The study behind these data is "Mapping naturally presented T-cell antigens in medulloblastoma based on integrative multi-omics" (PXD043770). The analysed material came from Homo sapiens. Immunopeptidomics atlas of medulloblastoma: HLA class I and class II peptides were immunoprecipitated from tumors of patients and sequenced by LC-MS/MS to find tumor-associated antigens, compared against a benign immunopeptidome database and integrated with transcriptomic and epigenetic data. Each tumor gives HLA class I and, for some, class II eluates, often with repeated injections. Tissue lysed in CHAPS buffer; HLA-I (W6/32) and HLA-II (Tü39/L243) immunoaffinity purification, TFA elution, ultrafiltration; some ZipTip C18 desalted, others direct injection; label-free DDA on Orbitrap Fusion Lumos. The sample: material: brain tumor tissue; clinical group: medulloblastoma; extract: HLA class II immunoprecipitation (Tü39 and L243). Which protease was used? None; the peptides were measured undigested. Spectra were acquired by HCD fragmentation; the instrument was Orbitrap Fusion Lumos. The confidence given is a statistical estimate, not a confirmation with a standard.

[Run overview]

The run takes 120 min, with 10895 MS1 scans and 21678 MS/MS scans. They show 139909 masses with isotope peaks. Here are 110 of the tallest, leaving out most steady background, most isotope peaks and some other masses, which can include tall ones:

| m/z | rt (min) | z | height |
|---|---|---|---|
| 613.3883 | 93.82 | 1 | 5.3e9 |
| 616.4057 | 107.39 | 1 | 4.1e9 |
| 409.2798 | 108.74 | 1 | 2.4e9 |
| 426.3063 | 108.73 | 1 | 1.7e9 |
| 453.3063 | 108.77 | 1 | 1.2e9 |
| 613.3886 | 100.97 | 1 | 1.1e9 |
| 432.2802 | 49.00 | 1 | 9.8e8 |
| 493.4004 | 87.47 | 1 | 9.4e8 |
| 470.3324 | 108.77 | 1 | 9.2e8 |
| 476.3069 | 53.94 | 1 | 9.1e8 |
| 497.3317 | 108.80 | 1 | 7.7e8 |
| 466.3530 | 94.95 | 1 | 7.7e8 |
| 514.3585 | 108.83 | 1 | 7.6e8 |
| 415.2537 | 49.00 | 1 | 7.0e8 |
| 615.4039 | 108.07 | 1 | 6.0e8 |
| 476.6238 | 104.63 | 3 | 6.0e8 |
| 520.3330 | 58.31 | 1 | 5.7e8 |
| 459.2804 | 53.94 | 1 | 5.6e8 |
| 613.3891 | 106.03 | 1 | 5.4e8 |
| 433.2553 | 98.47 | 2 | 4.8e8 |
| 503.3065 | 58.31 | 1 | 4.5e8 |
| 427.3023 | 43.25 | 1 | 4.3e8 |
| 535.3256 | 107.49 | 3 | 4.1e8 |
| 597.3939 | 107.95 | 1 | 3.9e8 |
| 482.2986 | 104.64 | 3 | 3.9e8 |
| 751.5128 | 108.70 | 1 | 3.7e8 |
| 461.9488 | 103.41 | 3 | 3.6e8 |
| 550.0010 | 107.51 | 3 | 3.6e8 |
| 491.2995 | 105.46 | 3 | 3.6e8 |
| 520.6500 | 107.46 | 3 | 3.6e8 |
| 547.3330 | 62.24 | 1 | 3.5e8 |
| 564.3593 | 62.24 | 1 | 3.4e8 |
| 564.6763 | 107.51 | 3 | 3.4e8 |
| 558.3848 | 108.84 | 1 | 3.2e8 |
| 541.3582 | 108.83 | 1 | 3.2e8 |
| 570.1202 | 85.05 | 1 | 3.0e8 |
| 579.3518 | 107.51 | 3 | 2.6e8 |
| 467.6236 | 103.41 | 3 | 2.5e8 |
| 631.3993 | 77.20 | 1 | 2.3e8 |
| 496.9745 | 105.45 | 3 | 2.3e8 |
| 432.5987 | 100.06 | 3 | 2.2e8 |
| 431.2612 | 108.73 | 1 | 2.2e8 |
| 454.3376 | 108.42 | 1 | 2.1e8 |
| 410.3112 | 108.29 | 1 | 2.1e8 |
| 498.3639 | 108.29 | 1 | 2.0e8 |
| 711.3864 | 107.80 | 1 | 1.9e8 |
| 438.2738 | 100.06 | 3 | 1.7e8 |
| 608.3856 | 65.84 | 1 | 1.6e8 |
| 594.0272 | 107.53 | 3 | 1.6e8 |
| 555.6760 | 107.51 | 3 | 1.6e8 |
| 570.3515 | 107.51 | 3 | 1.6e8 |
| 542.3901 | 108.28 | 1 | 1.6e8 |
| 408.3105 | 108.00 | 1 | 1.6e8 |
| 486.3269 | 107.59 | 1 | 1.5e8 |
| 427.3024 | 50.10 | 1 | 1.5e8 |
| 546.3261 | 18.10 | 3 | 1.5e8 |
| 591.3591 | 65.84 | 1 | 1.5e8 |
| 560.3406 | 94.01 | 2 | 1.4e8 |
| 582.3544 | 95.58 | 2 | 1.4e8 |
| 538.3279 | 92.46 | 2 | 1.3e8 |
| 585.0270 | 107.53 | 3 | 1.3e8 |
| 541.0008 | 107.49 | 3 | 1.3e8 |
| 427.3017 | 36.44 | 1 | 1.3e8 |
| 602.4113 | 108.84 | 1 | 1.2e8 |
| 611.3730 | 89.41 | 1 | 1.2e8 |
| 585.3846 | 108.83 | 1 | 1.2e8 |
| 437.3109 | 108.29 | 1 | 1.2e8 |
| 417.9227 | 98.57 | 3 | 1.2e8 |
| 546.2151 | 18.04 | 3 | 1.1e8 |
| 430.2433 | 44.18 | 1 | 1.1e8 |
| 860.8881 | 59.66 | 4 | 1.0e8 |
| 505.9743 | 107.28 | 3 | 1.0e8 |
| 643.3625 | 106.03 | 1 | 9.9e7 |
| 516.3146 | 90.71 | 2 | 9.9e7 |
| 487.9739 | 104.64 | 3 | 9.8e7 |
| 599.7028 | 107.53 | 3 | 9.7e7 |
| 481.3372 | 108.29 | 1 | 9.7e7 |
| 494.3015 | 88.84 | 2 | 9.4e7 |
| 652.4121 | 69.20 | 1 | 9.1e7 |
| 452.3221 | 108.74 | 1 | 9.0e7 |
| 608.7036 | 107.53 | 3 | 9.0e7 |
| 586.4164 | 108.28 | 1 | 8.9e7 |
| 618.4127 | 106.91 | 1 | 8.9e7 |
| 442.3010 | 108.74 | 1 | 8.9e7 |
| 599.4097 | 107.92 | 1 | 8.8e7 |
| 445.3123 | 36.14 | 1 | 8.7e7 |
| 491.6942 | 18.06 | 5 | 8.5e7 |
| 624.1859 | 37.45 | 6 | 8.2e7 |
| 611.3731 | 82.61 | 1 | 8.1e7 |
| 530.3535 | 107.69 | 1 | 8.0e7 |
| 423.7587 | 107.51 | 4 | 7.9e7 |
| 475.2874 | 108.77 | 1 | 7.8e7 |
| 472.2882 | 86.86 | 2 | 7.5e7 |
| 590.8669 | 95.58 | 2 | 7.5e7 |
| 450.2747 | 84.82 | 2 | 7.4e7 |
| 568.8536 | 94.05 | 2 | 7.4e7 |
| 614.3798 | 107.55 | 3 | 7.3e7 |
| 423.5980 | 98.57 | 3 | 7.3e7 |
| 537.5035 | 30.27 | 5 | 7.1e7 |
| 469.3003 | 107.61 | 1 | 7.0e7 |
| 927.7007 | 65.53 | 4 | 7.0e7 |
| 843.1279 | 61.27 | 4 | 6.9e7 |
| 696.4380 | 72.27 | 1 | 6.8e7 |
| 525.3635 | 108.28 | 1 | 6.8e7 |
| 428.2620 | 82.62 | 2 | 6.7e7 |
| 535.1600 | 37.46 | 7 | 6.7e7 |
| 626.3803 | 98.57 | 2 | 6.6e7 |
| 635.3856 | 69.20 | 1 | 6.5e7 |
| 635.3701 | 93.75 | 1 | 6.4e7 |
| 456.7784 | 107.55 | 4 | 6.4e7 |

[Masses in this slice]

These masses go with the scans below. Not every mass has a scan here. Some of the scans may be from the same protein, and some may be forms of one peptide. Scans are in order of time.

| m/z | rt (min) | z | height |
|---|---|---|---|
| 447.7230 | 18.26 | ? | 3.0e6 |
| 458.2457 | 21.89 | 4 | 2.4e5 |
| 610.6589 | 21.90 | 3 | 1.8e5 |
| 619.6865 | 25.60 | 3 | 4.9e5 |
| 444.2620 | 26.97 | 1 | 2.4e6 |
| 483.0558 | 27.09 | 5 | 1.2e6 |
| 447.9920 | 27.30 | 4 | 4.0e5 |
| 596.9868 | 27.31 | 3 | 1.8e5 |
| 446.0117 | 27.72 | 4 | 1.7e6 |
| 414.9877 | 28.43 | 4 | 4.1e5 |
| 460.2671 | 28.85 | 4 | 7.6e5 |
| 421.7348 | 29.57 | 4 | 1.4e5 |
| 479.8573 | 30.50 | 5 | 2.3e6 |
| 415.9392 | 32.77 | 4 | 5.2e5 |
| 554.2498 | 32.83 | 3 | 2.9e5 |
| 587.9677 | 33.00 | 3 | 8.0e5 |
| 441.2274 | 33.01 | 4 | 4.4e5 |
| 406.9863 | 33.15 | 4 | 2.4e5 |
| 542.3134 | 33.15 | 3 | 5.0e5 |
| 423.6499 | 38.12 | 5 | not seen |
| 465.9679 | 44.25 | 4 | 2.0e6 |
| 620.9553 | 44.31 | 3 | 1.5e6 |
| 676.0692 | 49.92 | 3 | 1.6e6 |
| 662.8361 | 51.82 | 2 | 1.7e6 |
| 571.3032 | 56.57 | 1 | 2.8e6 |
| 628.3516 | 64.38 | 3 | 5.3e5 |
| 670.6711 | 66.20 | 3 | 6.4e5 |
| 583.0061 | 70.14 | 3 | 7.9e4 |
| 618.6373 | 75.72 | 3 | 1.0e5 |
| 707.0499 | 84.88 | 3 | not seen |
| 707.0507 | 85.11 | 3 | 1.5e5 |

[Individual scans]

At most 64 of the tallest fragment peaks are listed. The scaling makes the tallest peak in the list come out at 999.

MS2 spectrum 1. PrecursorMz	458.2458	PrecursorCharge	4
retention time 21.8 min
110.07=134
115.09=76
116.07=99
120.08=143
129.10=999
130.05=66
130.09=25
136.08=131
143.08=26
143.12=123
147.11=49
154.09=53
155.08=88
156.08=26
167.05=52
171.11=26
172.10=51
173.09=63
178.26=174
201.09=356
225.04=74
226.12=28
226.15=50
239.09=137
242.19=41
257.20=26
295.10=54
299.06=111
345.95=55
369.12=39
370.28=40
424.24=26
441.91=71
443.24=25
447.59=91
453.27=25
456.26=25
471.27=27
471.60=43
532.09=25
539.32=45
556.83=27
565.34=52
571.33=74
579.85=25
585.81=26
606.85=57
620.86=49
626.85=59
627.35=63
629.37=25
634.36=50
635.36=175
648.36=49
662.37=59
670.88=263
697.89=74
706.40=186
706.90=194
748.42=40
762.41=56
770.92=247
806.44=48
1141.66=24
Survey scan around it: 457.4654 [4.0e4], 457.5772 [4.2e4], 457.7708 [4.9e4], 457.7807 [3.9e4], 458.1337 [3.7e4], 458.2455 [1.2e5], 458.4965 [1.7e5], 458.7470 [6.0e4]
Proposed peptide: KLKGEKKDDVQAAEAEA
Confidence: very high
Also possible: none found
From: Neuromodulin (GAP43, P17677)
Ion assignments:
- 201.09: y2-H2O
- 242.19: b2
- 370.28: b3
- 447.59: b12³⁺
- 471.27: b13³⁺
- 471.60: b13³⁺ 13C
- 571.33: b10²⁺
- 626.85: b11-NH3²⁺
- 627.35: b11-NH3²⁺ 13C
- 635.36: b11²⁺
- 662.37: b12-NH3²⁺
- 670.88: b12²⁺
- 697.89: b13-NH3²⁺
- 706.40: b13²⁺
- 706.90: b13²⁺ 13C
- 770.92: b14²⁺
- 806.44: b15²⁺
- 1141.66: b10

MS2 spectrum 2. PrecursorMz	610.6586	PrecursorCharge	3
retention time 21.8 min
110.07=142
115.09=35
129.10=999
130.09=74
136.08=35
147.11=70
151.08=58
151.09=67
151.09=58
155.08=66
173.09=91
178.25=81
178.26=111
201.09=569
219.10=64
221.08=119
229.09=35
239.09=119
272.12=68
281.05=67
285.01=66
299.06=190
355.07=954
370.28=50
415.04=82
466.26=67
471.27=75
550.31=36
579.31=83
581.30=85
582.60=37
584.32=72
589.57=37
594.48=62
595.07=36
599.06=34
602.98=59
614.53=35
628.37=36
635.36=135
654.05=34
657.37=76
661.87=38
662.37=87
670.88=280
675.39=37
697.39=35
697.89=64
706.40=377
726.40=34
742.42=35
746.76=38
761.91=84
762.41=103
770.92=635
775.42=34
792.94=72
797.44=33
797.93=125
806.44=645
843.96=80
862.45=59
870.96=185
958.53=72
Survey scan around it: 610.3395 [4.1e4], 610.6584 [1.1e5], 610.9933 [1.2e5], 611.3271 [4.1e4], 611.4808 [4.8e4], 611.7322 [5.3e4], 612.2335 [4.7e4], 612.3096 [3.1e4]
Same neutral mass as scan 1, at another charge and at about the same time. The peaks in common include that scan's b3, b11²⁺, b12²⁺, b13²⁺, b14²⁺ and b15²⁺.
Proposed peptide: KLKGEKKDDVQAAEAEA
Confidence: high
Also possible: none found
From: Neuromodulin (GAP43, P17677)
Ion assignments:
- 201.09: y2-H2O
- 219.10: y2
- 272.12: y3-H2O
- 370.28: b3
- 635.36: b11²⁺
- 661.87: b12-H2O²⁺
- 662.37: b12-NH3²⁺
- 670.88: b12²⁺
- 697.39: b13-H2O²⁺
- 697.89: b13-NH3²⁺
- 706.40: b13²⁺
- 761.91: b14-H2O²⁺
- 762.41: b14-NH3²⁺
- 770.92: b14²⁺
- 797.44: b15-H2O²⁺
- 806.44: b15²⁺
- 862.45: b16-NH3²⁺
- 870.96: b16²⁺

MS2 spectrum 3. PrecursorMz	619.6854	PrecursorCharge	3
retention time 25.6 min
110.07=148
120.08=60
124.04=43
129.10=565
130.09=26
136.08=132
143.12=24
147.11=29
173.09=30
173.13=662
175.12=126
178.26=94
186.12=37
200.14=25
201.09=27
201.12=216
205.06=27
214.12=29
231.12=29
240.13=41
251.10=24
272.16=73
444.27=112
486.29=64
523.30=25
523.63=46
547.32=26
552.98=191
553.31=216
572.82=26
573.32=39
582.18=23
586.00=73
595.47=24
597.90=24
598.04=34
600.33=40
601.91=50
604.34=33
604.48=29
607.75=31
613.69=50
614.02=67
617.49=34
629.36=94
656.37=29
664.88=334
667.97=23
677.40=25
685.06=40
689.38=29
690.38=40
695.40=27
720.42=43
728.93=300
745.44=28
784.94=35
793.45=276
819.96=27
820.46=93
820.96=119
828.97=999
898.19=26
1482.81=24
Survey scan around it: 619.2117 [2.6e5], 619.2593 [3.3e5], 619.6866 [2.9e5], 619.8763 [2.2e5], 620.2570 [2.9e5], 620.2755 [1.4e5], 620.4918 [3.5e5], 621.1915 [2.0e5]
Proposed peptide: TVAEKALQEYRKKHR
Confidence: very high
Also possible: none found
From: Clusterin (CLU, P10909)
Ion assignments:
- 110.07: imm(H)
- 136.08: imm(Y)
- 173.09: int AE-CO
- 173.13: a2
- 175.12: y1
- 200.14: int KA
- 201.09: int AE
- 201.12: b2
- 272.16: b3
- 444.27: y6²⁺
- 552.98: y13³⁺
- 553.31: y13³⁺ 13C
- 572.82: y8²⁺
- 586.00: y14³⁺
- 600.33: b6
- 613.69: parent-H2O³⁺
- 614.02: parent-NH3³⁺
- 629.36: y9²⁺
- 656.37: y10-NH3²⁺
- 664.88: y10²⁺
- 695.40: b7-H2O
- 720.42: y11-NH3²⁺
- 728.93: y11²⁺
- 784.94: y12-NH3²⁺
- 793.45: y12²⁺
- 819.96: y13-H2O²⁺
- 820.46: y13-NH3²⁺
- 820.96: y13-NH3²⁺ 13C
- 828.97: y13²⁺

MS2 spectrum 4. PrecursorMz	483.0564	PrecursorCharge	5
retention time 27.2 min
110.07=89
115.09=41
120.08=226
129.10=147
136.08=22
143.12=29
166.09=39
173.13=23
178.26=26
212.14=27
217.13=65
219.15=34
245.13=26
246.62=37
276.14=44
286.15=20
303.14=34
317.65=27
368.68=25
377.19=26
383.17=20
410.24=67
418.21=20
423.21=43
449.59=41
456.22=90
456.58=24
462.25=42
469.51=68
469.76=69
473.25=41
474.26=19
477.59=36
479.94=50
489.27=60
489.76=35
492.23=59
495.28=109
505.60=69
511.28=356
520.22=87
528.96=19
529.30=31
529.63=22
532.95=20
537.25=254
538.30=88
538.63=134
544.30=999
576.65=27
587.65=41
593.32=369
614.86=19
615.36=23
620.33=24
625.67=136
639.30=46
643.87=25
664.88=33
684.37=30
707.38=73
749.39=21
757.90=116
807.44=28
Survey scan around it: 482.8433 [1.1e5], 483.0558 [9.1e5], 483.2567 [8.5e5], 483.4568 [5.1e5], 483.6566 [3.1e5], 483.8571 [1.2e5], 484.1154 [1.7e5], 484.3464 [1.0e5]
Proposed peptide: M[Oxidation]KFNPFVTSDRSKNRKRHF
Confidence: very high
Also possible: none found
From: Ribosomal protein uL24-like (RPL26L1, Q9UNX3) (or a close relative)
Ion assignments:
- 110.07: imm(H)
- 120.08: imm(F)
- 166.09: y1
- 212.14: b2-CH4SO
- 217.13: int PF-CO
- 245.13: int PF
- 276.14: b2
- 303.14: y2
- 317.65: b5²⁺
- 410.24: y9³⁺
- 423.21: b3
- 473.25: b4-CH4SO
- 477.59: y11³⁺
- 511.28: y12³⁺
- 520.22: b4-NH3
- 537.25: b4
- 544.30: y13³⁺
- 593.32: y14³⁺
- 614.86: y9²⁺
- 615.36: y9²⁺ 13C
- 625.67: y15³⁺
- 707.38: y11-NH3²⁺
- 749.39: b18³⁺
- 757.90: y12-NH3²⁺
- 807.44: y13-NH3²⁺

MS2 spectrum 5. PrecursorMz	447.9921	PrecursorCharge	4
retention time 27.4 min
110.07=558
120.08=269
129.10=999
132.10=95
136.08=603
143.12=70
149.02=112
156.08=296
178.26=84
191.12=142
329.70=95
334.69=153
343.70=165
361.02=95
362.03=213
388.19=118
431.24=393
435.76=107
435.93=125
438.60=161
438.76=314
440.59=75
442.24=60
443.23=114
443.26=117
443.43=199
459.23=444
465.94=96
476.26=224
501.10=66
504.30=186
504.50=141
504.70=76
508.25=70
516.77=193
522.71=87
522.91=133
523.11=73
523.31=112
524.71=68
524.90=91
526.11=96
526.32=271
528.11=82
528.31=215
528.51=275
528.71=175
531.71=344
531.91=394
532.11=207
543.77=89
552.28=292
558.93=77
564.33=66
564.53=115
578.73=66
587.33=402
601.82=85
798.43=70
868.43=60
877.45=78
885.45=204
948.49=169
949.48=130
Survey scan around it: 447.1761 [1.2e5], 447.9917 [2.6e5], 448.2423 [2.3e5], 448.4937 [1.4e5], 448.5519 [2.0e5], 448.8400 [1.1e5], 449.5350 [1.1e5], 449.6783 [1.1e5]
Proposed peptide: RSGSAKVAFSAIRSTNH
Confidence: very high
Also possible: none found
From: Cerebellin-1 (CBLN1, P23435)
Ion assignments:
- 110.07: imm(H)
- 120.08: imm(F)
- 156.08: y1
- 334.69: b7-H2O²⁺
- 343.70: b7²⁺
- 388.19: b4
- 431.24: a5
- 443.23: y8²⁺
- 459.23: b5
- 508.25: y9-NH3²⁺
- 516.77: y9²⁺
- 543.77: y10-NH3²⁺
- 552.28: y10²⁺
- 587.33: b6
- 601.82: y11²⁺
- 798.43: y7
- 868.43: y8-NH3
- 885.45: y8

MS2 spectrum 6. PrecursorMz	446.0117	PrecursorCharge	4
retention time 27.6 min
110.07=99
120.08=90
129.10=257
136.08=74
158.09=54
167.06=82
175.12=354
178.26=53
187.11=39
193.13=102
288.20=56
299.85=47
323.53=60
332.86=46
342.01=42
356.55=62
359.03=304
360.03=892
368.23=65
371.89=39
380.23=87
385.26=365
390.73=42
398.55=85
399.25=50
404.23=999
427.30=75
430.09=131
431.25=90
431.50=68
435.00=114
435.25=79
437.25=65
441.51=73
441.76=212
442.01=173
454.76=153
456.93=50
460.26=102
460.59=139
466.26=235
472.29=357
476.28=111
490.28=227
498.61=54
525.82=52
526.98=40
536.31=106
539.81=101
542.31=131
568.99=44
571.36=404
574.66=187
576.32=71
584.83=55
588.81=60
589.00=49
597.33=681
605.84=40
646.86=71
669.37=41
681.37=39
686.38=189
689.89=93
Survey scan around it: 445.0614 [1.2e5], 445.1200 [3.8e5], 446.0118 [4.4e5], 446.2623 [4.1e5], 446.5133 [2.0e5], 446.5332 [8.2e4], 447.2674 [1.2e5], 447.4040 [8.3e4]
Proposed peptide: RAGTVRRQAVDVSPLR
Confidence: very high
Also possible: none found
From: Small ribosomal subunit protein uS7 (RPS5, P46782)
Ion assignments:
- 158.09: y1-NH3
- 175.12: y1
- 187.11: int VS
- 193.13: y3²⁺
- 288.20: y2
- 332.86: b9³⁺
- 368.23: y3-NH3
- 385.26: y3
- 390.73: b7-NH3²⁺
- 399.25: b7²⁺
- 404.23: b11³⁺
- 437.25: b12³⁺
- 441.51: parent-H2O⁴⁺
- 441.76: parent-NH3⁴⁺
- 442.01: parent-NH3⁴⁺ 13C
- 454.76: b8-NH3²⁺
- 466.26: b13³⁺
- 472.29: y4
- 490.28: b9-NH3²⁺
- 498.61: b14³⁺
- 536.31: b15³⁺
- 539.81: b10-NH3²⁺
- 542.31: y15³⁺
- 571.36: y5
- 597.33: b11-NH3²⁺
- 605.84: b11²⁺
- 646.86: b12-NH3²⁺
- 686.38: y6
- 689.89: b13-H2O²⁺

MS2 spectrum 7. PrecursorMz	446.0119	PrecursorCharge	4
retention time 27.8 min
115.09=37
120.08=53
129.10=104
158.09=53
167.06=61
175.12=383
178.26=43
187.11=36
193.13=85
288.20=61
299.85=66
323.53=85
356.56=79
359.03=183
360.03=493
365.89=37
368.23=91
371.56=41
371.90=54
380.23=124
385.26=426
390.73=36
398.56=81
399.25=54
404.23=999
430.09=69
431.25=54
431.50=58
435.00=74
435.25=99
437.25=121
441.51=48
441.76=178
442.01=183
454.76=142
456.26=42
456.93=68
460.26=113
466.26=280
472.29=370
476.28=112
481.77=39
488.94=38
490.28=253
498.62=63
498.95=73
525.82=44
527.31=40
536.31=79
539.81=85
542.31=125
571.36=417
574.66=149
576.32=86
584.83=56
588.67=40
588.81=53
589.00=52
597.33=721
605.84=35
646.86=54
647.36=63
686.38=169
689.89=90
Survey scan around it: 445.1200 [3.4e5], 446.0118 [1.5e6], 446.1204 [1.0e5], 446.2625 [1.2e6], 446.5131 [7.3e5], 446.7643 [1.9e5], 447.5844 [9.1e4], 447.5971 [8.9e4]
Same precursor as scan 6 and at about the same time. The peaks in common include scan 6's y1, y2, y3, y3²⁺, y4, y5, y6 and y15³⁺.
Proposed peptide: RAGTVRRQAVDVSPLR
Confidence: very high
Also possible: none found
From: Small ribosomal subunit protein uS7 (RPS5, P46782)
Ion assignments:
- 158.09: y1-NH3
- 175.12: y1
- 187.11: int VS
- 193.13: y3²⁺
- 288.20: y2
- 365.89: b10³⁺
- 368.23: y3-NH3
- 385.26: y3
- 390.73: b7-NH3²⁺
- 399.25: b7²⁺
- 404.23: b11³⁺
- 437.25: b12³⁺
- 441.51: parent-H2O⁴⁺
- 441.76: parent-NH3⁴⁺
- 442.01: parent-NH3⁴⁺ 13C
- 454.76: b8-NH3²⁺
- 466.26: b13³⁺
- 472.29: y4
- 490.28: b9-NH3²⁺
- 498.62: b14³⁺
- 498.95: b14³⁺ 13C
- 536.31: b15³⁺
- 539.81: b10-NH3²⁺
- 542.31: y15³⁺
- 571.36: y5
- 597.33: b11-NH3²⁺
- 605.84: b11²⁺
- 646.86: b12-NH3²⁺
- 647.36: b12-NH3²⁺ 13C
- 686.38: y6
- 689.89: b13-H2O²⁺

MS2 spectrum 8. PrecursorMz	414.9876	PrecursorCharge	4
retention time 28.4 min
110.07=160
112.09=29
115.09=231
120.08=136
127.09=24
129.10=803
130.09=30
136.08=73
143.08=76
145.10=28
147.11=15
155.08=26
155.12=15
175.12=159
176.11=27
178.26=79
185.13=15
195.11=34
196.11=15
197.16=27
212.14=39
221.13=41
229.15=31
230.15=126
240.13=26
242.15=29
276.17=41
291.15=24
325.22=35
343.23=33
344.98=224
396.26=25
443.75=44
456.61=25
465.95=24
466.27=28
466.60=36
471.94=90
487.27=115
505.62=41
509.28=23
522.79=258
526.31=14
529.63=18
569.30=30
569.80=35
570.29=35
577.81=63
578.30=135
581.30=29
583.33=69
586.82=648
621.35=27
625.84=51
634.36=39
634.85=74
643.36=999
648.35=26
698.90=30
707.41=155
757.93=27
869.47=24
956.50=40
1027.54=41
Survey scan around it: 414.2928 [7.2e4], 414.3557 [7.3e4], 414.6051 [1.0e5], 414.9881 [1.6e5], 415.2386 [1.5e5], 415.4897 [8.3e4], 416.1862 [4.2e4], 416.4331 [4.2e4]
Proposed peptide: AATKIQASFRGHITR
Confidence: very high
Also possible: none found
From: Neuromodulin (GAP43, P17677)
Ion assignments:
- 110.07: imm(H)
- 112.09: imm(R-NH3)
- 115.09: a2
- 120.08: imm(F)
- 143.08: b2
- 175.12: y1
- 176.11: y4³⁺
- 195.11: y5³⁺
- 212.14: int TK-H2O
- 230.15: int TK
- 242.15: int IQ
- 276.17: y2
- 325.22: int TKI-H2O
- 343.23: int TKI
- 443.75: y7²⁺
- 471.94: y12³⁺
- 487.27: y8²⁺
- 505.62: y13³⁺
- 509.28: y4-NH3
- 522.79: y9²⁺
- 526.31: y4
- 577.81: y10-H2O²⁺
- 578.30: y10-NH3²⁺
- 583.33: y5
- 586.82: y10²⁺
- 625.84: b12-H2O²⁺
- 634.36: y11-H2O²⁺
- 634.85: b12²⁺
- 643.36: y11²⁺
- 698.90: y12-NH3²⁺
- 707.41: y12²⁺
- 757.93: y13²⁺
- 869.47: y7-NH3
- 956.50: y8-NH3
- 1027.54: y9-NH3

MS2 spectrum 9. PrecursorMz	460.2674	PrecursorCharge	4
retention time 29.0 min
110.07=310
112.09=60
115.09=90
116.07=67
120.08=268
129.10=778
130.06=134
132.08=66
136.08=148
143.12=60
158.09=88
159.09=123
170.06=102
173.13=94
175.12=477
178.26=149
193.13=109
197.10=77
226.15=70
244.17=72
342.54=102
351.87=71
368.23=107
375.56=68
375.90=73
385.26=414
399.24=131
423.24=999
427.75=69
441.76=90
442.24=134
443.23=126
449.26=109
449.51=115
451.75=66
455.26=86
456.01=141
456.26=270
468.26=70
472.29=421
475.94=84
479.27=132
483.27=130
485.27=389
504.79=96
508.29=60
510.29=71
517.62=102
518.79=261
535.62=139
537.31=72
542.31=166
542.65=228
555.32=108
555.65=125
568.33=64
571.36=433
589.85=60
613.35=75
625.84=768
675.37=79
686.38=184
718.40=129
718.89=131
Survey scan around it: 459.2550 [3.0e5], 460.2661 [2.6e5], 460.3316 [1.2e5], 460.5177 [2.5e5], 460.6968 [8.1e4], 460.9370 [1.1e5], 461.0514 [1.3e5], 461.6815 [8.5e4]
Against scan 7, this peptide measures about 57.02 Da heavier. Shared peaks include scan 7's y1, y3, y3²⁺, y4, y5 and y6. Moved by the same mass, divided by the ion's charge: that scan's b7²⁺ to 427.75 (b8²⁺ here), b11³⁺ to 423.24 (b12³⁺ here), b12³⁺ to 456.26 (b13³⁺ here), b13³⁺ to 485.27 (b14³⁺ here), b14³⁺ to 517.62 (b15³⁺ here).
Proposed peptide: GRAGTVRRQAVDVSPLR
Confidence: very high
Also possible: none found
From: Small ribosomal subunit protein uS7 (RPS5, P46782)
Ion assignments:
- 112.09: imm(R-NH3)
- 158.09: y1-NH3
- 175.12: y1
- 193.13: y3²⁺
- 197.10: b2-NH3
- 351.87: b10³⁺
- 368.23: y3-NH3
- 385.26: y3
- 423.24: b12³⁺
- 427.75: b8²⁺
- 443.23: b5
- 455.26: y4-NH3
- 456.01: parent-NH3⁴⁺
- 456.26: b13³⁺
- 472.29: y4
- 483.27: b9-NH3²⁺
- 485.27: b14³⁺
- 517.62: b15³⁺
- 518.79: b10-NH3²⁺
- 555.32: b16³⁺
- 555.65: b16³⁺ 13C
- 568.33: b11-NH3²⁺
- 571.36: y5
- 625.84: b12-NH3²⁺
- 675.37: b13-NH3²⁺
- 686.38: y6
- 718.40: b14-H2O²⁺
- 718.89: b14-NH3²⁺

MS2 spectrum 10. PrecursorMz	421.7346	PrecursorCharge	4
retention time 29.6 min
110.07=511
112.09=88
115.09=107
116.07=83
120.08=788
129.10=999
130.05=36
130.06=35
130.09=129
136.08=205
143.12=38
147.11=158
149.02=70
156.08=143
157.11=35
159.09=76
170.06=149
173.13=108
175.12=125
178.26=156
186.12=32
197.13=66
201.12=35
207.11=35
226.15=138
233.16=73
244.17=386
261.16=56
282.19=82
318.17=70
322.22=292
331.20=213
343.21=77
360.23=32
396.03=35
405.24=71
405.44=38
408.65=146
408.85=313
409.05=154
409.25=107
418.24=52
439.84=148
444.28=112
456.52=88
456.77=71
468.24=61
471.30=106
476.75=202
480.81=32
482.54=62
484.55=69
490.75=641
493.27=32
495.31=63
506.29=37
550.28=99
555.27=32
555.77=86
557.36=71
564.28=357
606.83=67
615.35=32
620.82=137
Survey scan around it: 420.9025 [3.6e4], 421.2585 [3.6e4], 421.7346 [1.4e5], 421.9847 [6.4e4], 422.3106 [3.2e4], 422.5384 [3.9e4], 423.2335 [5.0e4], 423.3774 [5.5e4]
Proposed peptide: RVSKEQDHFLISPK
Confidence: very high
Also possible: none found
From: Beta-adducin (ADD2, P35612)
Ion assignments:
- 110.07: imm(H)
- 112.09: imm(R-NH3)
- 120.08: b2-NH3²⁺
- 129.10: y1-H2O
- 130.09: y1-NH3
- 147.11: y1
- 173.13: int IS-CO
- 201.12: int IS
- 226.15: y2-H2O
- 233.16: int FL-CO
- 244.17: y2
- 261.16: int FL
- 331.20: y3
- 343.21: b3
- 444.28: y4
- 471.30: b4
- 490.75: b8²⁺
- 555.27: b9-H2O²⁺
- 555.77: b9-NH3²⁺
- 557.36: y5
- 564.28: b9²⁺
- 620.82: b10²⁺

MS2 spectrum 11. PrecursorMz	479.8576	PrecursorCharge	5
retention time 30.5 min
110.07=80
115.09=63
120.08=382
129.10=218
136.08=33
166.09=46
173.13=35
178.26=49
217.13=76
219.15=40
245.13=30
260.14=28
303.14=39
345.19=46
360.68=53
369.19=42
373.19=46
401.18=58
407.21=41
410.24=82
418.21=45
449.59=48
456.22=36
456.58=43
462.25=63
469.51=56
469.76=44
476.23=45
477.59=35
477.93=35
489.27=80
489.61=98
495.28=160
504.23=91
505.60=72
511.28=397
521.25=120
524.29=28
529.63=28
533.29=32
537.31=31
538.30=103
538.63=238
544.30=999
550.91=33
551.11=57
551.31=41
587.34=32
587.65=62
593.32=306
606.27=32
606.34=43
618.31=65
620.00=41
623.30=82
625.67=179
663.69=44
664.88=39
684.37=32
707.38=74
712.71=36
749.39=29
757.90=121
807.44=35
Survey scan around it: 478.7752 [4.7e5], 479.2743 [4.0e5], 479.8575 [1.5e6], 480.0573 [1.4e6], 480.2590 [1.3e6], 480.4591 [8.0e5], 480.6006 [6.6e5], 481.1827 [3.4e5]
Against scan 4, the neutral mass is about 15.99 Da lighter. Shared peaks include that scan's y1, y2, y9³⁺, y11³⁺, y12³⁺, y13³⁺, y14³⁺ and y15³⁺. Shifted by that mass: that scan's b2 to 260.14, b3 to 407.21, b4 to 521.25.
Proposed peptide: MKFNPFVTSDRSKNRKRHF
Confidence: very high
Also possible: none found
From: Ribosomal protein uL24-like (RPL26L1, Q9UNX3) (or a close relative)
Ion assignments:
- 110.07: imm(H)
- 120.08: imm(F)
- 166.09: y1
- 217.13: int PF-CO
- 245.13: int PF
- 260.14: b2
- 303.14: y2
- 407.21: b3
- 410.24: y9³⁺
- 477.59: y11³⁺
- 477.93: y11³⁺ 13C
- 504.23: b4-NH3
- 511.28: y12³⁺
- 521.25: b4
- 544.30: y13³⁺
- 587.34: y4
- 593.32: y14³⁺
- 618.31: b5
- 625.67: y15³⁺
- 663.69: y16³⁺
- 707.38: y11-NH3²⁺
- 712.71: y17³⁺
- 757.90: y12-NH3²⁺
- 807.44: y13-NH3²⁺

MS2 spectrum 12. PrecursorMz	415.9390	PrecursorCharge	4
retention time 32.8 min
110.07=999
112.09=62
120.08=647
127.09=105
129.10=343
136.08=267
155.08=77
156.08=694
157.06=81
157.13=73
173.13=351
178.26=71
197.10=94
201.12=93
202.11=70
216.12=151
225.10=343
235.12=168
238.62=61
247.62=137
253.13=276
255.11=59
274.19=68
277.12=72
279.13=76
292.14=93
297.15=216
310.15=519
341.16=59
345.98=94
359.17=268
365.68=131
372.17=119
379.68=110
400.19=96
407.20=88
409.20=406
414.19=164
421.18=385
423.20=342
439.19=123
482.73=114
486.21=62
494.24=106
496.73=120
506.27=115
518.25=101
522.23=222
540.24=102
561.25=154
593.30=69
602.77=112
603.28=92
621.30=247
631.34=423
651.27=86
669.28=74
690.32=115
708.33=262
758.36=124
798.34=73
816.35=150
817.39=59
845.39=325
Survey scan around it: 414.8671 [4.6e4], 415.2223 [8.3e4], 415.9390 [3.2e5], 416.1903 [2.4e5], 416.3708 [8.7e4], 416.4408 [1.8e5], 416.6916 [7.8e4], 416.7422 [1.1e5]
Proposed peptide: SDRYVSHFETEGPH
Confidence: very high
Also possible: none found
From: Complement C4-A (C4A, P0C0L4) (or a close relative)
Ion assignments:
- 110.07: imm(H)
- 112.09: imm(R-NH3)
- 120.08: imm(F)
- 127.09: int GP-CO
- 136.08: imm(Y)
- 155.08: int GP
- 156.08: y1
- 197.10: int SH-CO
- 225.10: int SH
- 235.12: y2-H2O
- 253.13: y2
- 277.12: int FE
- 292.14: y3-H2O
- 310.15: y3
- 341.16: b3-H2O
- 359.17: b3
- 372.17: int SHF
- 414.19: b7-H2O²⁺
- 421.18: y4-H2O
- 423.20: b7²⁺
- 439.19: y4
- 494.24: a4
- 496.73: b8²⁺
- 506.27: int RYVS
- 522.23: b4
- 540.24: y5
- 561.25: b9²⁺
- 593.30: a5
- 602.77: b10-H2O²⁺
- 621.30: b5
- 651.27: y6-H2O
- 669.28: y6
- 690.32: b6-H2O
- 708.33: b6
- 798.34: y7-H2O
- 816.35: y7
- 817.39: a7
- 845.39: b7

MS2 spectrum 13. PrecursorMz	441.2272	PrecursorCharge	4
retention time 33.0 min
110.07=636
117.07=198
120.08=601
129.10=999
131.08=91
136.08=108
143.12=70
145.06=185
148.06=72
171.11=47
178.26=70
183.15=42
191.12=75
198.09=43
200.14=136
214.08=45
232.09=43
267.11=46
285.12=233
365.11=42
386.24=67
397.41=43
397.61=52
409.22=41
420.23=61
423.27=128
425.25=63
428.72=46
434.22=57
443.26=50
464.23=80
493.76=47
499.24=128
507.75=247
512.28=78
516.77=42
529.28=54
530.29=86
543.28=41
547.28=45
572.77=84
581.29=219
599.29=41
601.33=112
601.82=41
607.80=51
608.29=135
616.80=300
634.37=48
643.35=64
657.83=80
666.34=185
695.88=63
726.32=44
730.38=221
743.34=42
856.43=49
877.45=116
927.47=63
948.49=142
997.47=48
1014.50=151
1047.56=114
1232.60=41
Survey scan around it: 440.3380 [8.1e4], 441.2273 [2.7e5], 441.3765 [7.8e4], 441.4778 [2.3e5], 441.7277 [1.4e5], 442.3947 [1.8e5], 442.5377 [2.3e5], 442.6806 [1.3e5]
Proposed peptide: SGSAKVAFSAIRSTNHE
Confidence: very high
Also possible: none found
From: Cerebellin-1 (CBLN1, P23435)
Ion assignments:
- 110.07: imm(H)
- 117.07: a2
- 120.08: imm(F)
- 143.12: int VA-CO
- 145.06: b2
- 148.06: y1
- 171.11: int VA
- 200.14: int AK
- 214.08: b3-H2O
- 232.09: b3
- 267.11: y2-H2O
- 285.12: y2
- 386.24: int SAKV
- 428.72: y7²⁺
- 464.23: y8²⁺
- 499.24: y9-NH3²⁺
- 507.75: y9²⁺
- 512.28: b6-H2O
- 530.29: b6
- 572.77: y10-NH3²⁺
- 581.29: y10²⁺
- 601.33: b7
- 607.80: y11-H2O²⁺
- 608.29: y11-NH3²⁺
- 616.80: y11²⁺
- 657.83: y12-NH3²⁺
- 666.34: y12²⁺
- 726.32: y6-NH3
- 730.38: y13²⁺
- 743.34: y6
- 856.43: y7
- 927.47: y8
- 997.47: y9-NH3
- 1014.50: y9
- 1232.60: y11

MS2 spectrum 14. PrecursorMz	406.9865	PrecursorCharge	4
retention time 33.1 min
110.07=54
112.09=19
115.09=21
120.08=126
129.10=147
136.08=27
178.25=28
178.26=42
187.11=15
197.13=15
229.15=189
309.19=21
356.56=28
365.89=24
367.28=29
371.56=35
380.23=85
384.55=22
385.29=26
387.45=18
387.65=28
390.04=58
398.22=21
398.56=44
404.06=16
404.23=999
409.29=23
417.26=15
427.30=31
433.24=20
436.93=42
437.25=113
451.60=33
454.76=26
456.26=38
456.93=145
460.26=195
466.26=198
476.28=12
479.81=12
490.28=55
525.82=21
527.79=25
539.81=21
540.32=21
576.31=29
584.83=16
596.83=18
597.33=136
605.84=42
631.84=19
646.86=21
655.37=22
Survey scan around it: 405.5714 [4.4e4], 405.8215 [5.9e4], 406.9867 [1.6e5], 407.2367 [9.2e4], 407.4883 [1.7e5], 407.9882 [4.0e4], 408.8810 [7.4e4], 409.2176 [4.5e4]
Relative to scan 6, this peptide measures about 156.10 Da lighter. Recurring here: that scan's b11²⁺, b11³⁺, b12³⁺ and b13³⁺. Shifted by that mass, divided by the ion's charge: that scan's y3 to 229.15 (y2 here), y15³⁺ to 490.28 (y14³⁺ here).
Proposed peptide: RAGTVRRQAVDVSPL
Confidence: high
Also possible: none found
From: Small ribosomal subunit protein uS7 (RPS5, P46782)
Ion assignments:
- 112.09: imm(R-NH3)
- 187.11: int VS
- 229.15: y2
- 309.19: b8³⁺
- 365.89: b10³⁺
- 404.23: b11³⁺
- 437.25: b12³⁺
- 454.76: b8-NH3²⁺
- 466.26: b13³⁺
- 490.28: y14³⁺
- 539.81: b10-NH3²⁺
- 540.32: b10-NH3²⁺ 13C
- 596.83: b11-H2O²⁺
- 597.33: b11-NH3²⁺
- 605.84: b11²⁺
- 646.86: b12-NH3²⁺
- 655.37: b12²⁺

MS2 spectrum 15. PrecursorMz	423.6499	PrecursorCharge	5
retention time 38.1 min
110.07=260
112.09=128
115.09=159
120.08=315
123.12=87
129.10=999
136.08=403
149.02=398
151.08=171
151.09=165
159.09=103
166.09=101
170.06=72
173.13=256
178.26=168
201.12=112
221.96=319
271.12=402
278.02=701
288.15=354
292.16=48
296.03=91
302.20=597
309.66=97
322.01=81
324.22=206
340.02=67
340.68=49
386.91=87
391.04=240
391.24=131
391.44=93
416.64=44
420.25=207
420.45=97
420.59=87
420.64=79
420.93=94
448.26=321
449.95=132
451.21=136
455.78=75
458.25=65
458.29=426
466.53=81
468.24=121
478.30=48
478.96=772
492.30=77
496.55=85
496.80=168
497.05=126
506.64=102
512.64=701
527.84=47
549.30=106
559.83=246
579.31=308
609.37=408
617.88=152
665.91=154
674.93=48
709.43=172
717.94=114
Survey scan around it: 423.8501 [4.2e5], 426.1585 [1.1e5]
Proposed peptide: MRYKTSLVMRKRLRLY
Confidence: high
Also possible: none found
From: Zinc finger protein ZIC 4 (ZIC4, Q8N9L1)
Ion assignments:
- 112.09: imm(R-NH3)
- 136.08: imm(Y)
- 271.12: b2-NH3
- 288.15: b2
- 340.68: b5²⁺
- 420.25: parent-NH3⁵⁺
- 420.45: parent-NH3⁵⁺ 13C
- 420.64: parent-NH3⁵⁺ 13C2
- 448.26: int RYK
- 449.95: y10³⁺
- 451.21: b3
- 478.96: y11³⁺
- 512.64: y12³⁺
- 559.83: y8-NH3²⁺
- 579.31: b4
- 609.37: y9-NH3²⁺
- 617.88: y9²⁺
- 665.91: y10-NH3²⁺
- 709.43: y11-NH3²⁺
- 717.94: y11²⁺

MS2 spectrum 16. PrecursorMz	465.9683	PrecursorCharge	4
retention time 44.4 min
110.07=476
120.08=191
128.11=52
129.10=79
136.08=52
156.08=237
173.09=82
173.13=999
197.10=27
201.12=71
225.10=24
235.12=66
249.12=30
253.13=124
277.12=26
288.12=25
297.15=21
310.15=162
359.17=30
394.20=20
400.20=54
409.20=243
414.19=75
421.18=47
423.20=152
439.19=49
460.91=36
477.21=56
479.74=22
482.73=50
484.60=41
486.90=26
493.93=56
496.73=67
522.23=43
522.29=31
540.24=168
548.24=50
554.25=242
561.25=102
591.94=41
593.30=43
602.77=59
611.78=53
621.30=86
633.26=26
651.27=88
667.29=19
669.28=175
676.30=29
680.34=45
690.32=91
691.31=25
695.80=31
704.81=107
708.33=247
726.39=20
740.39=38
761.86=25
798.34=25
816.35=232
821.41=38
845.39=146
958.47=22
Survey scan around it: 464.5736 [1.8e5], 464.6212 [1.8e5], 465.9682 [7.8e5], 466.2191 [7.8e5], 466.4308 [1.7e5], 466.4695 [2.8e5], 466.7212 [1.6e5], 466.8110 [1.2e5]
Compared with scan 12, the neutral mass is about 200.12 Da heavier. The peaks in common include scan 12's y1, y2, y3, y4, y5, y6 and y7. Shifted by that mass: that scan's b5 to 821.41 (b7 here).
Proposed peptide: SLSDRYVSHFETEGPH
Confidence: very high
Also possible: none found
From: Complement C4-A (C4A, P0C0L4) (or a close relative)
Ion assignments:
- 110.07: imm(H)
- 120.08: imm(F)
- 136.08: imm(Y)
- 156.08: y1
- 173.13: a2
- 197.10: int SH-CO
- 201.12: b2
- 225.10: int SH
- 235.12: y2-H2O
- 249.12: int FE-CO
- 253.13: y2
- 277.12: int FE
- 288.12: int TEG
- 310.15: y3
- 359.17: int SDR
- 421.18: y4-H2O
- 439.19: y4
- 477.21: y8²⁺
- 486.90: y12³⁺
- 522.23: y5-H2O
- 540.24: y5
- 554.25: y14³⁺
- 561.25: y10-H2O²⁺
- 591.94: y15³⁺
- 651.27: y6-H2O
- 669.28: y6
- 798.34: y7-H2O
- 816.35: y7
- 821.41: b7

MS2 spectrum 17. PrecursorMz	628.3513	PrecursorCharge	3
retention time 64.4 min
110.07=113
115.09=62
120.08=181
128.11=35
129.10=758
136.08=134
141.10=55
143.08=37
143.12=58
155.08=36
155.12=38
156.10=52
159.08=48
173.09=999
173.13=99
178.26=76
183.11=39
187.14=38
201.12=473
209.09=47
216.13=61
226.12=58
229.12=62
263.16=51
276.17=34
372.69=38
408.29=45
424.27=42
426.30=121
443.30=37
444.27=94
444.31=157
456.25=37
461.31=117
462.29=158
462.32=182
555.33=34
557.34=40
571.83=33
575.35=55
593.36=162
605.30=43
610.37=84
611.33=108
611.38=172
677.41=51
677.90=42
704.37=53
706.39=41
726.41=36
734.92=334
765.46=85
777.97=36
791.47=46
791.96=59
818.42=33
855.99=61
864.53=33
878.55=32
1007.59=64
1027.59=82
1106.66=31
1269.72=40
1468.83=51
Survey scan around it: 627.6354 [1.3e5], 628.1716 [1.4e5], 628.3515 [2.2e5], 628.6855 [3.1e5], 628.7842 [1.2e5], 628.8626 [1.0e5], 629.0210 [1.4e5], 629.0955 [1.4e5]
Proposed peptide: AAGNKYVPRAILVDLEPG
Confidence: high
Also possible: none found
From: Tubulin beta-2A chain (TUBB2A, Q13885)
Ion assignments:
- 115.09: a2
- 136.08: imm(Y)
- 143.08: b2
- 155.08: y2-H2O
- 173.09: y2
- 424.27: int VPRA
- 605.30: b6
- 677.41: b13²⁺
- 704.37: b7
- 726.41: b14-NH3²⁺
- 734.92: b14²⁺
- 791.47: b15²⁺
- 855.99: b16²⁺
- 1468.83: b14

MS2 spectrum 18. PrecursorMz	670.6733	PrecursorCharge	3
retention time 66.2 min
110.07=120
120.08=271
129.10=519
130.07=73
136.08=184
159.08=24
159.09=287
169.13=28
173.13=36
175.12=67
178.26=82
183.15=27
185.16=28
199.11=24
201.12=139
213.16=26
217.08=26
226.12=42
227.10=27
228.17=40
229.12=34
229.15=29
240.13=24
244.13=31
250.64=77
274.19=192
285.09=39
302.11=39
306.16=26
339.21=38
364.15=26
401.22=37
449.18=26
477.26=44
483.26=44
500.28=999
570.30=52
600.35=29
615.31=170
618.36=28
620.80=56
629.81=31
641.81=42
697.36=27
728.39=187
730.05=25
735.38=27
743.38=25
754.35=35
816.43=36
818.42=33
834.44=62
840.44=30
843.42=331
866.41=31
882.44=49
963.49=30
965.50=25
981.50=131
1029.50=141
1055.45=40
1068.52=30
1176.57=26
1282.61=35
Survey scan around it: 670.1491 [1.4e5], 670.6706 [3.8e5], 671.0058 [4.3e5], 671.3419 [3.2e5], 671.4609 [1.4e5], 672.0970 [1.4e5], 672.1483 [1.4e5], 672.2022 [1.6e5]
Proposed peptide: VKDKFSEFWDLDPEVR
Confidence: very high
Also possible: none found
From: Apolipoprotein C-III (APOC3, P02656)
Ion assignments:
- 120.08: imm(F)
- 159.09: imm(W)
- 175.12: y1
- 199.11: int PE-CO
- 201.12: int DL-CO
- 217.08: int SE
- 227.10: int PE
- 228.17: b2
- 229.12: int DL
- 244.13: int KD
- 250.64: y4²⁺
- 274.19: y2
- 302.11: int WD
- 364.15: int FSE
- 449.18: int FWD
- 483.26: y4-NH3
- 500.28: y4
- 600.35: b5-H2O
- 615.31: y5
- 618.36: b5
- 641.81: b10²⁺
- 728.39: y6
- 834.44: b7
- 843.42: y7
- 963.49: b8-H2O
- 981.50: b8
- 1029.50: y8
- 1176.57: y9
- 1282.61: b10

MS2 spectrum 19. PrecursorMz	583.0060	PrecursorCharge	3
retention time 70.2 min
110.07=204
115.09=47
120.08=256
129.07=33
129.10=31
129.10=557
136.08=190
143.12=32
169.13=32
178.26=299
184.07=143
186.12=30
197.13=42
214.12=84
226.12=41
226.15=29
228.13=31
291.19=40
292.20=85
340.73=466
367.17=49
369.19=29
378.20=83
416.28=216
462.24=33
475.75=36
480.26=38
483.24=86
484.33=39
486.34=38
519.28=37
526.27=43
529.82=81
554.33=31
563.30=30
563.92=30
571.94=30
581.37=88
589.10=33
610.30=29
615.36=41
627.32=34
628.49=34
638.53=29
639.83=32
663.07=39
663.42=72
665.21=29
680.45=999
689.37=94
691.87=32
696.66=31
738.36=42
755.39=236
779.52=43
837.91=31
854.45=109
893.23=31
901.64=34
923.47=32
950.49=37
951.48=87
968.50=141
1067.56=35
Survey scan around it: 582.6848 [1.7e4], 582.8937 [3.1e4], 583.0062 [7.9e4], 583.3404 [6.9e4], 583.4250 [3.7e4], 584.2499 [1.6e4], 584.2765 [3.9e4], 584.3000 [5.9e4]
Proposed peptide: QTHIFQVNVPPVIRV
Confidence: very high
Also possible: none found
From: Follistatin-related protein 5 (FSTL5, Q8N475)
Ion assignments:
- 110.07: imm(H)
- 120.08: imm(F)
- 169.13: int VP-CO
- 186.12: int VN-CO
- 197.13: int VP
- 214.12: int VN
- 228.13: int QV
- 292.20: y5²⁺
- 340.73: y6²⁺
- 367.17: b3
- 369.19: b6-H2O²⁺
- 378.20: b6²⁺
- 462.24: b4-H2O
- 475.75: b8-H2O²⁺
- 480.26: b4
- 486.34: y4
- 526.27: int HIFQ
- 610.30: b5-NH3
- 627.32: b5
- 663.42: y6-NH3
- 680.45: y6
- 738.36: b6-NH3
- 755.39: b6
- 779.52: y7
- 854.45: b7
- 950.49: b8-H2O
- 951.48: b8-NH3
- 968.50: b8
- 1067.56: b9

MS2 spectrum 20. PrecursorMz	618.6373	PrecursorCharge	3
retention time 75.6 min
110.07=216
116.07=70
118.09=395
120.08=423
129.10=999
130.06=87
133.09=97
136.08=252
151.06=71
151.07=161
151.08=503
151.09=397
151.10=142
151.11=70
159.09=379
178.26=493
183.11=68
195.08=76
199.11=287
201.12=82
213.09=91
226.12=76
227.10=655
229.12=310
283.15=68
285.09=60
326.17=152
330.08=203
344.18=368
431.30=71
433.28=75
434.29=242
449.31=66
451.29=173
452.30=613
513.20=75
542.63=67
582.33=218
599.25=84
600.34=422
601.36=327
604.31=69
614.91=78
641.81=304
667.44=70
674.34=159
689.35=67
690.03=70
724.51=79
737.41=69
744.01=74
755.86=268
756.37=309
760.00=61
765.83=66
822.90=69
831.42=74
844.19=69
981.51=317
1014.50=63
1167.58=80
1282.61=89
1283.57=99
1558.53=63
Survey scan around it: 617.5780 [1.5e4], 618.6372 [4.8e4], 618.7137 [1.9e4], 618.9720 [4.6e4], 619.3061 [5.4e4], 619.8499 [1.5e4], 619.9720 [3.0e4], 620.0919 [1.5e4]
Relative to scan 18, the neutral mass is about 156.11 Da lighter. Shared peaks include scan 18's b8, b10 and b10²⁺. Shifted by that mass: that scan's y4 to 344.18 (y3 here).
Proposed peptide: VKDKFSEFWDLDPEV
Confidence: high
Also possible: none found
From: Apolipoprotein C-III (APOC3, P02656)
Ion assignments:
- 118.09: y1
- 120.08: imm(F)
- 159.09: imm(W)
- 229.12: y2-H2O
- 326.17: b3-NH3
- 344.18: y3
- 641.81: b10²⁺
- 689.35: b11-H2O²⁺
- 755.86: b12²⁺
- 756.37: b12²⁺ 13C
- 981.51: b8
- 1167.58: b9
- 1282.61: b10

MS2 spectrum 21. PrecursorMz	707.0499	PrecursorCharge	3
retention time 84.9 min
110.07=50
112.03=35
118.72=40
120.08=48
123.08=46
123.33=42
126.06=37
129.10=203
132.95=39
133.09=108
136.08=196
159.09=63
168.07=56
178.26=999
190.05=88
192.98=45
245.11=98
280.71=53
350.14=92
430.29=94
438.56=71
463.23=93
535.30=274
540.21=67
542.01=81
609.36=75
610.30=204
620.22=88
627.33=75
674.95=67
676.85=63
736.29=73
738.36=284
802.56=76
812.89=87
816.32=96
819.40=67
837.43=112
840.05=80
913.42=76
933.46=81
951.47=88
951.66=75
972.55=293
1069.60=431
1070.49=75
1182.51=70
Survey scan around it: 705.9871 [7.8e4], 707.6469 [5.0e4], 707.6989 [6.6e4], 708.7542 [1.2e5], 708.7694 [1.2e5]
Proposed peptide: [Gln->pyro-Glu]-QTHIFQVNVPPVIRVYPE
Confidence: very high
Also possible: none found
From: Follistatin-related protein 5 (FSTL5, Q8N475)
Ion assignments:
- 110.07: imm(H)
- 120.08: imm(F)
- 136.08: imm(Y)
- 245.11: y2
- 350.14: b3
- 463.23: b4
- 535.30: y9²⁺
- 610.30: b5
- 738.36: b6
- 837.43: b7
- 933.46: b8-H2O
- 951.47: b8
- 972.55: y8
- 1069.60: y9

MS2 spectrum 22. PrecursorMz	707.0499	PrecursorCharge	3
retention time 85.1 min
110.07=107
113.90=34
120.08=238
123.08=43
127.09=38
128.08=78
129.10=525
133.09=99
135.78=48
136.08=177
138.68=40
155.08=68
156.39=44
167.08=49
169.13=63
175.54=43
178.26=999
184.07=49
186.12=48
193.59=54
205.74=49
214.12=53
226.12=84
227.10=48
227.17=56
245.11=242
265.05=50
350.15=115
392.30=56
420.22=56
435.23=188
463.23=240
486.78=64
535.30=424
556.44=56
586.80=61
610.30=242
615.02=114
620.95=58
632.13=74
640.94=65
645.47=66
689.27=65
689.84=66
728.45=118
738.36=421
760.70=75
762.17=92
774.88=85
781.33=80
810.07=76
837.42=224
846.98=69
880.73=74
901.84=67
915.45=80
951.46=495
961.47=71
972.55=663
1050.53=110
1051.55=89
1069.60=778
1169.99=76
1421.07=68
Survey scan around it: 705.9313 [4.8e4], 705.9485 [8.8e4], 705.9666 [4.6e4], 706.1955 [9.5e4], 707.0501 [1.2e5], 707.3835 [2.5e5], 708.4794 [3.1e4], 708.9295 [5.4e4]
Same precursor as scan 21 and at about the same time. Shared peaks include scan 21's b5, b6, b7, b8, y2, y8, y9 and y9²⁺.
Proposed peptide: [Gln->pyro-Glu]-QTHIFQVNVPPVIRVYPE
Confidence: very high
Also possible: none found
From: Follistatin-related protein 5 (FSTL5, Q8N475)
Ion assignments:
- 110.07: imm(H)
- 120.08: imm(F)
- 136.08: imm(Y)
- 186.12: int VN-CO
- 214.12: int VN
- 227.10: y2-H2O
- 245.11: y2
- 350.15: b3
- 435.23: a4
- 463.23: b4
- 486.78: y8²⁺
- 535.30: y9²⁺
- 610.30: b5
- 728.45: int PVIRVY
- 738.36: b6
- 837.42: b7
- 951.46: b8
- 972.55: y8
- 1050.53: b9
- 1069.60: y9

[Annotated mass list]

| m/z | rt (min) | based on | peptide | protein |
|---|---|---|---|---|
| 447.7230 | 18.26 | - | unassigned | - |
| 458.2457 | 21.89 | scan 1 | KLKGEKKDDVQAAEAEA | GAP43 |
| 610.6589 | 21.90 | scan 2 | KLKGEKKDDVQAAEAEA | GAP43 |
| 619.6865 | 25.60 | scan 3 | TVAEKALQEYRKKHR | CLU |
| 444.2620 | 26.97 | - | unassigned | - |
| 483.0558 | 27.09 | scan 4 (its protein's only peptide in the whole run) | M[Oxidation]KFNPFVTSDRSKNRKRHF | RPL26L1 (or a close relative) (rests on one peptide) |
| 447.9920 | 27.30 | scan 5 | RSGSAKVAFSAIRSTNH | CBLN1 |
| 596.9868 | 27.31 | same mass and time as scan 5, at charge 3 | RSGSAKVAFSAIRSTNH | CBLN1 |
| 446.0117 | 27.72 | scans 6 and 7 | RAGTVRRQAVDVSPLR | RPS5 |
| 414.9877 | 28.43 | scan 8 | AATKIQASFRGHITR | GAP43 |
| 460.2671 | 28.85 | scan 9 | GRAGTVRRQAVDVSPLR | RPS5 |
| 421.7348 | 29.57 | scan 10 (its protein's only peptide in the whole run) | RVSKEQDHFLISPK | ADD2 (rests on one peptide) |
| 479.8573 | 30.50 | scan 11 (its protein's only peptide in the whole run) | MKFNPFVTSDRSKNRKRHF | RPL26L1 (or a close relative) (rests on one peptide) |
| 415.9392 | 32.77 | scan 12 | SDRYVSHFETEGPH | C4A (or a close relative) |
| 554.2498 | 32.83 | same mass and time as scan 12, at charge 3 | SDRYVSHFETEGPH | C4A (or a close relative) |
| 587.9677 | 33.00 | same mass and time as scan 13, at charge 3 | SGSAKVAFSAIRSTNHE | CBLN1 |
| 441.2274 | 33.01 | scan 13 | SGSAKVAFSAIRSTNHE | CBLN1 |
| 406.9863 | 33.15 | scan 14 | RAGTVRRQAVDVSPL | RPS5 |
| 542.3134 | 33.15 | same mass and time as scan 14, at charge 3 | RAGTVRRQAVDVSPL | RPS5 |
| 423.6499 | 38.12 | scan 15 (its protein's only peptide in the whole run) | MRYKTSLVMRKRLRLY | ZIC4 (rests on one peptide) |
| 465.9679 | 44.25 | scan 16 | SLSDRYVSHFETEGPH | C4A (or a close relative) |
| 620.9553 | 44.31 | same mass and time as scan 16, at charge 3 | SLSDRYVSHFETEGPH | C4A (or a close relative) |
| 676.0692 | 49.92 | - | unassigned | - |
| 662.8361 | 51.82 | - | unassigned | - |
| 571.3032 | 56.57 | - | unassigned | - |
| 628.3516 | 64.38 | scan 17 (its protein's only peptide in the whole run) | AAGNKYVPRAILVDLEPG | TUBB2A (rests on one peptide) |
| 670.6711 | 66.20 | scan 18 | VKDKFSEFWDLDPEVR | APOC3 |
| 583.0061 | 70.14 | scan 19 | QTHIFQVNVPPVIRV | FSTL5 |
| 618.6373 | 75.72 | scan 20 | VKDKFSEFWDLDPEV | APOC3 |
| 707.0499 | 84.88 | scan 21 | [Gln->pyro-Glu]-QTHIFQVNVPPVIRVYPE | FSTL5 |
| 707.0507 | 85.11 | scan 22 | [Gln->pyro-Glu]-QTHIFQVNVPPVIRVYPE | FSTL5 |

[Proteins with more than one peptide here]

- Scans 1, 2 and 8: 2 peptides of Neuromodulin (GAP43, P17677). These scans cover residues 34-48 and 50-66 of its 238 residues.
- Scans 5 and 13: 2 peptides of Cerebellin-1 (CBLN1, P23435). These scans cover residues 56-73 of its 193 residues.
- Scans 6, 7, 9 and 14: 3 peptides of Small ribosomal subunit protein uS7 (RPS5, P46782). These scans cover residues 129-145 of its 204 residues.
- Scans 12 and 16: 2 peptides of Complement C4-A (C4A, P0C0L4). These scans cover residues 1506-1521 of its 1744 residues. Each could also come from a close relative.
- Scans 18 and 20: 2 peptides of Apolipoprotein C-III (APOC3, P02656). These scans cover residues 77-92 of its 99 residues.
- Scans 19, 21 and 22: 2 peptides of Follistatin-related protein 5 (FSTL5, Q8N475). These scans cover residues 331-348 of its 847 residues.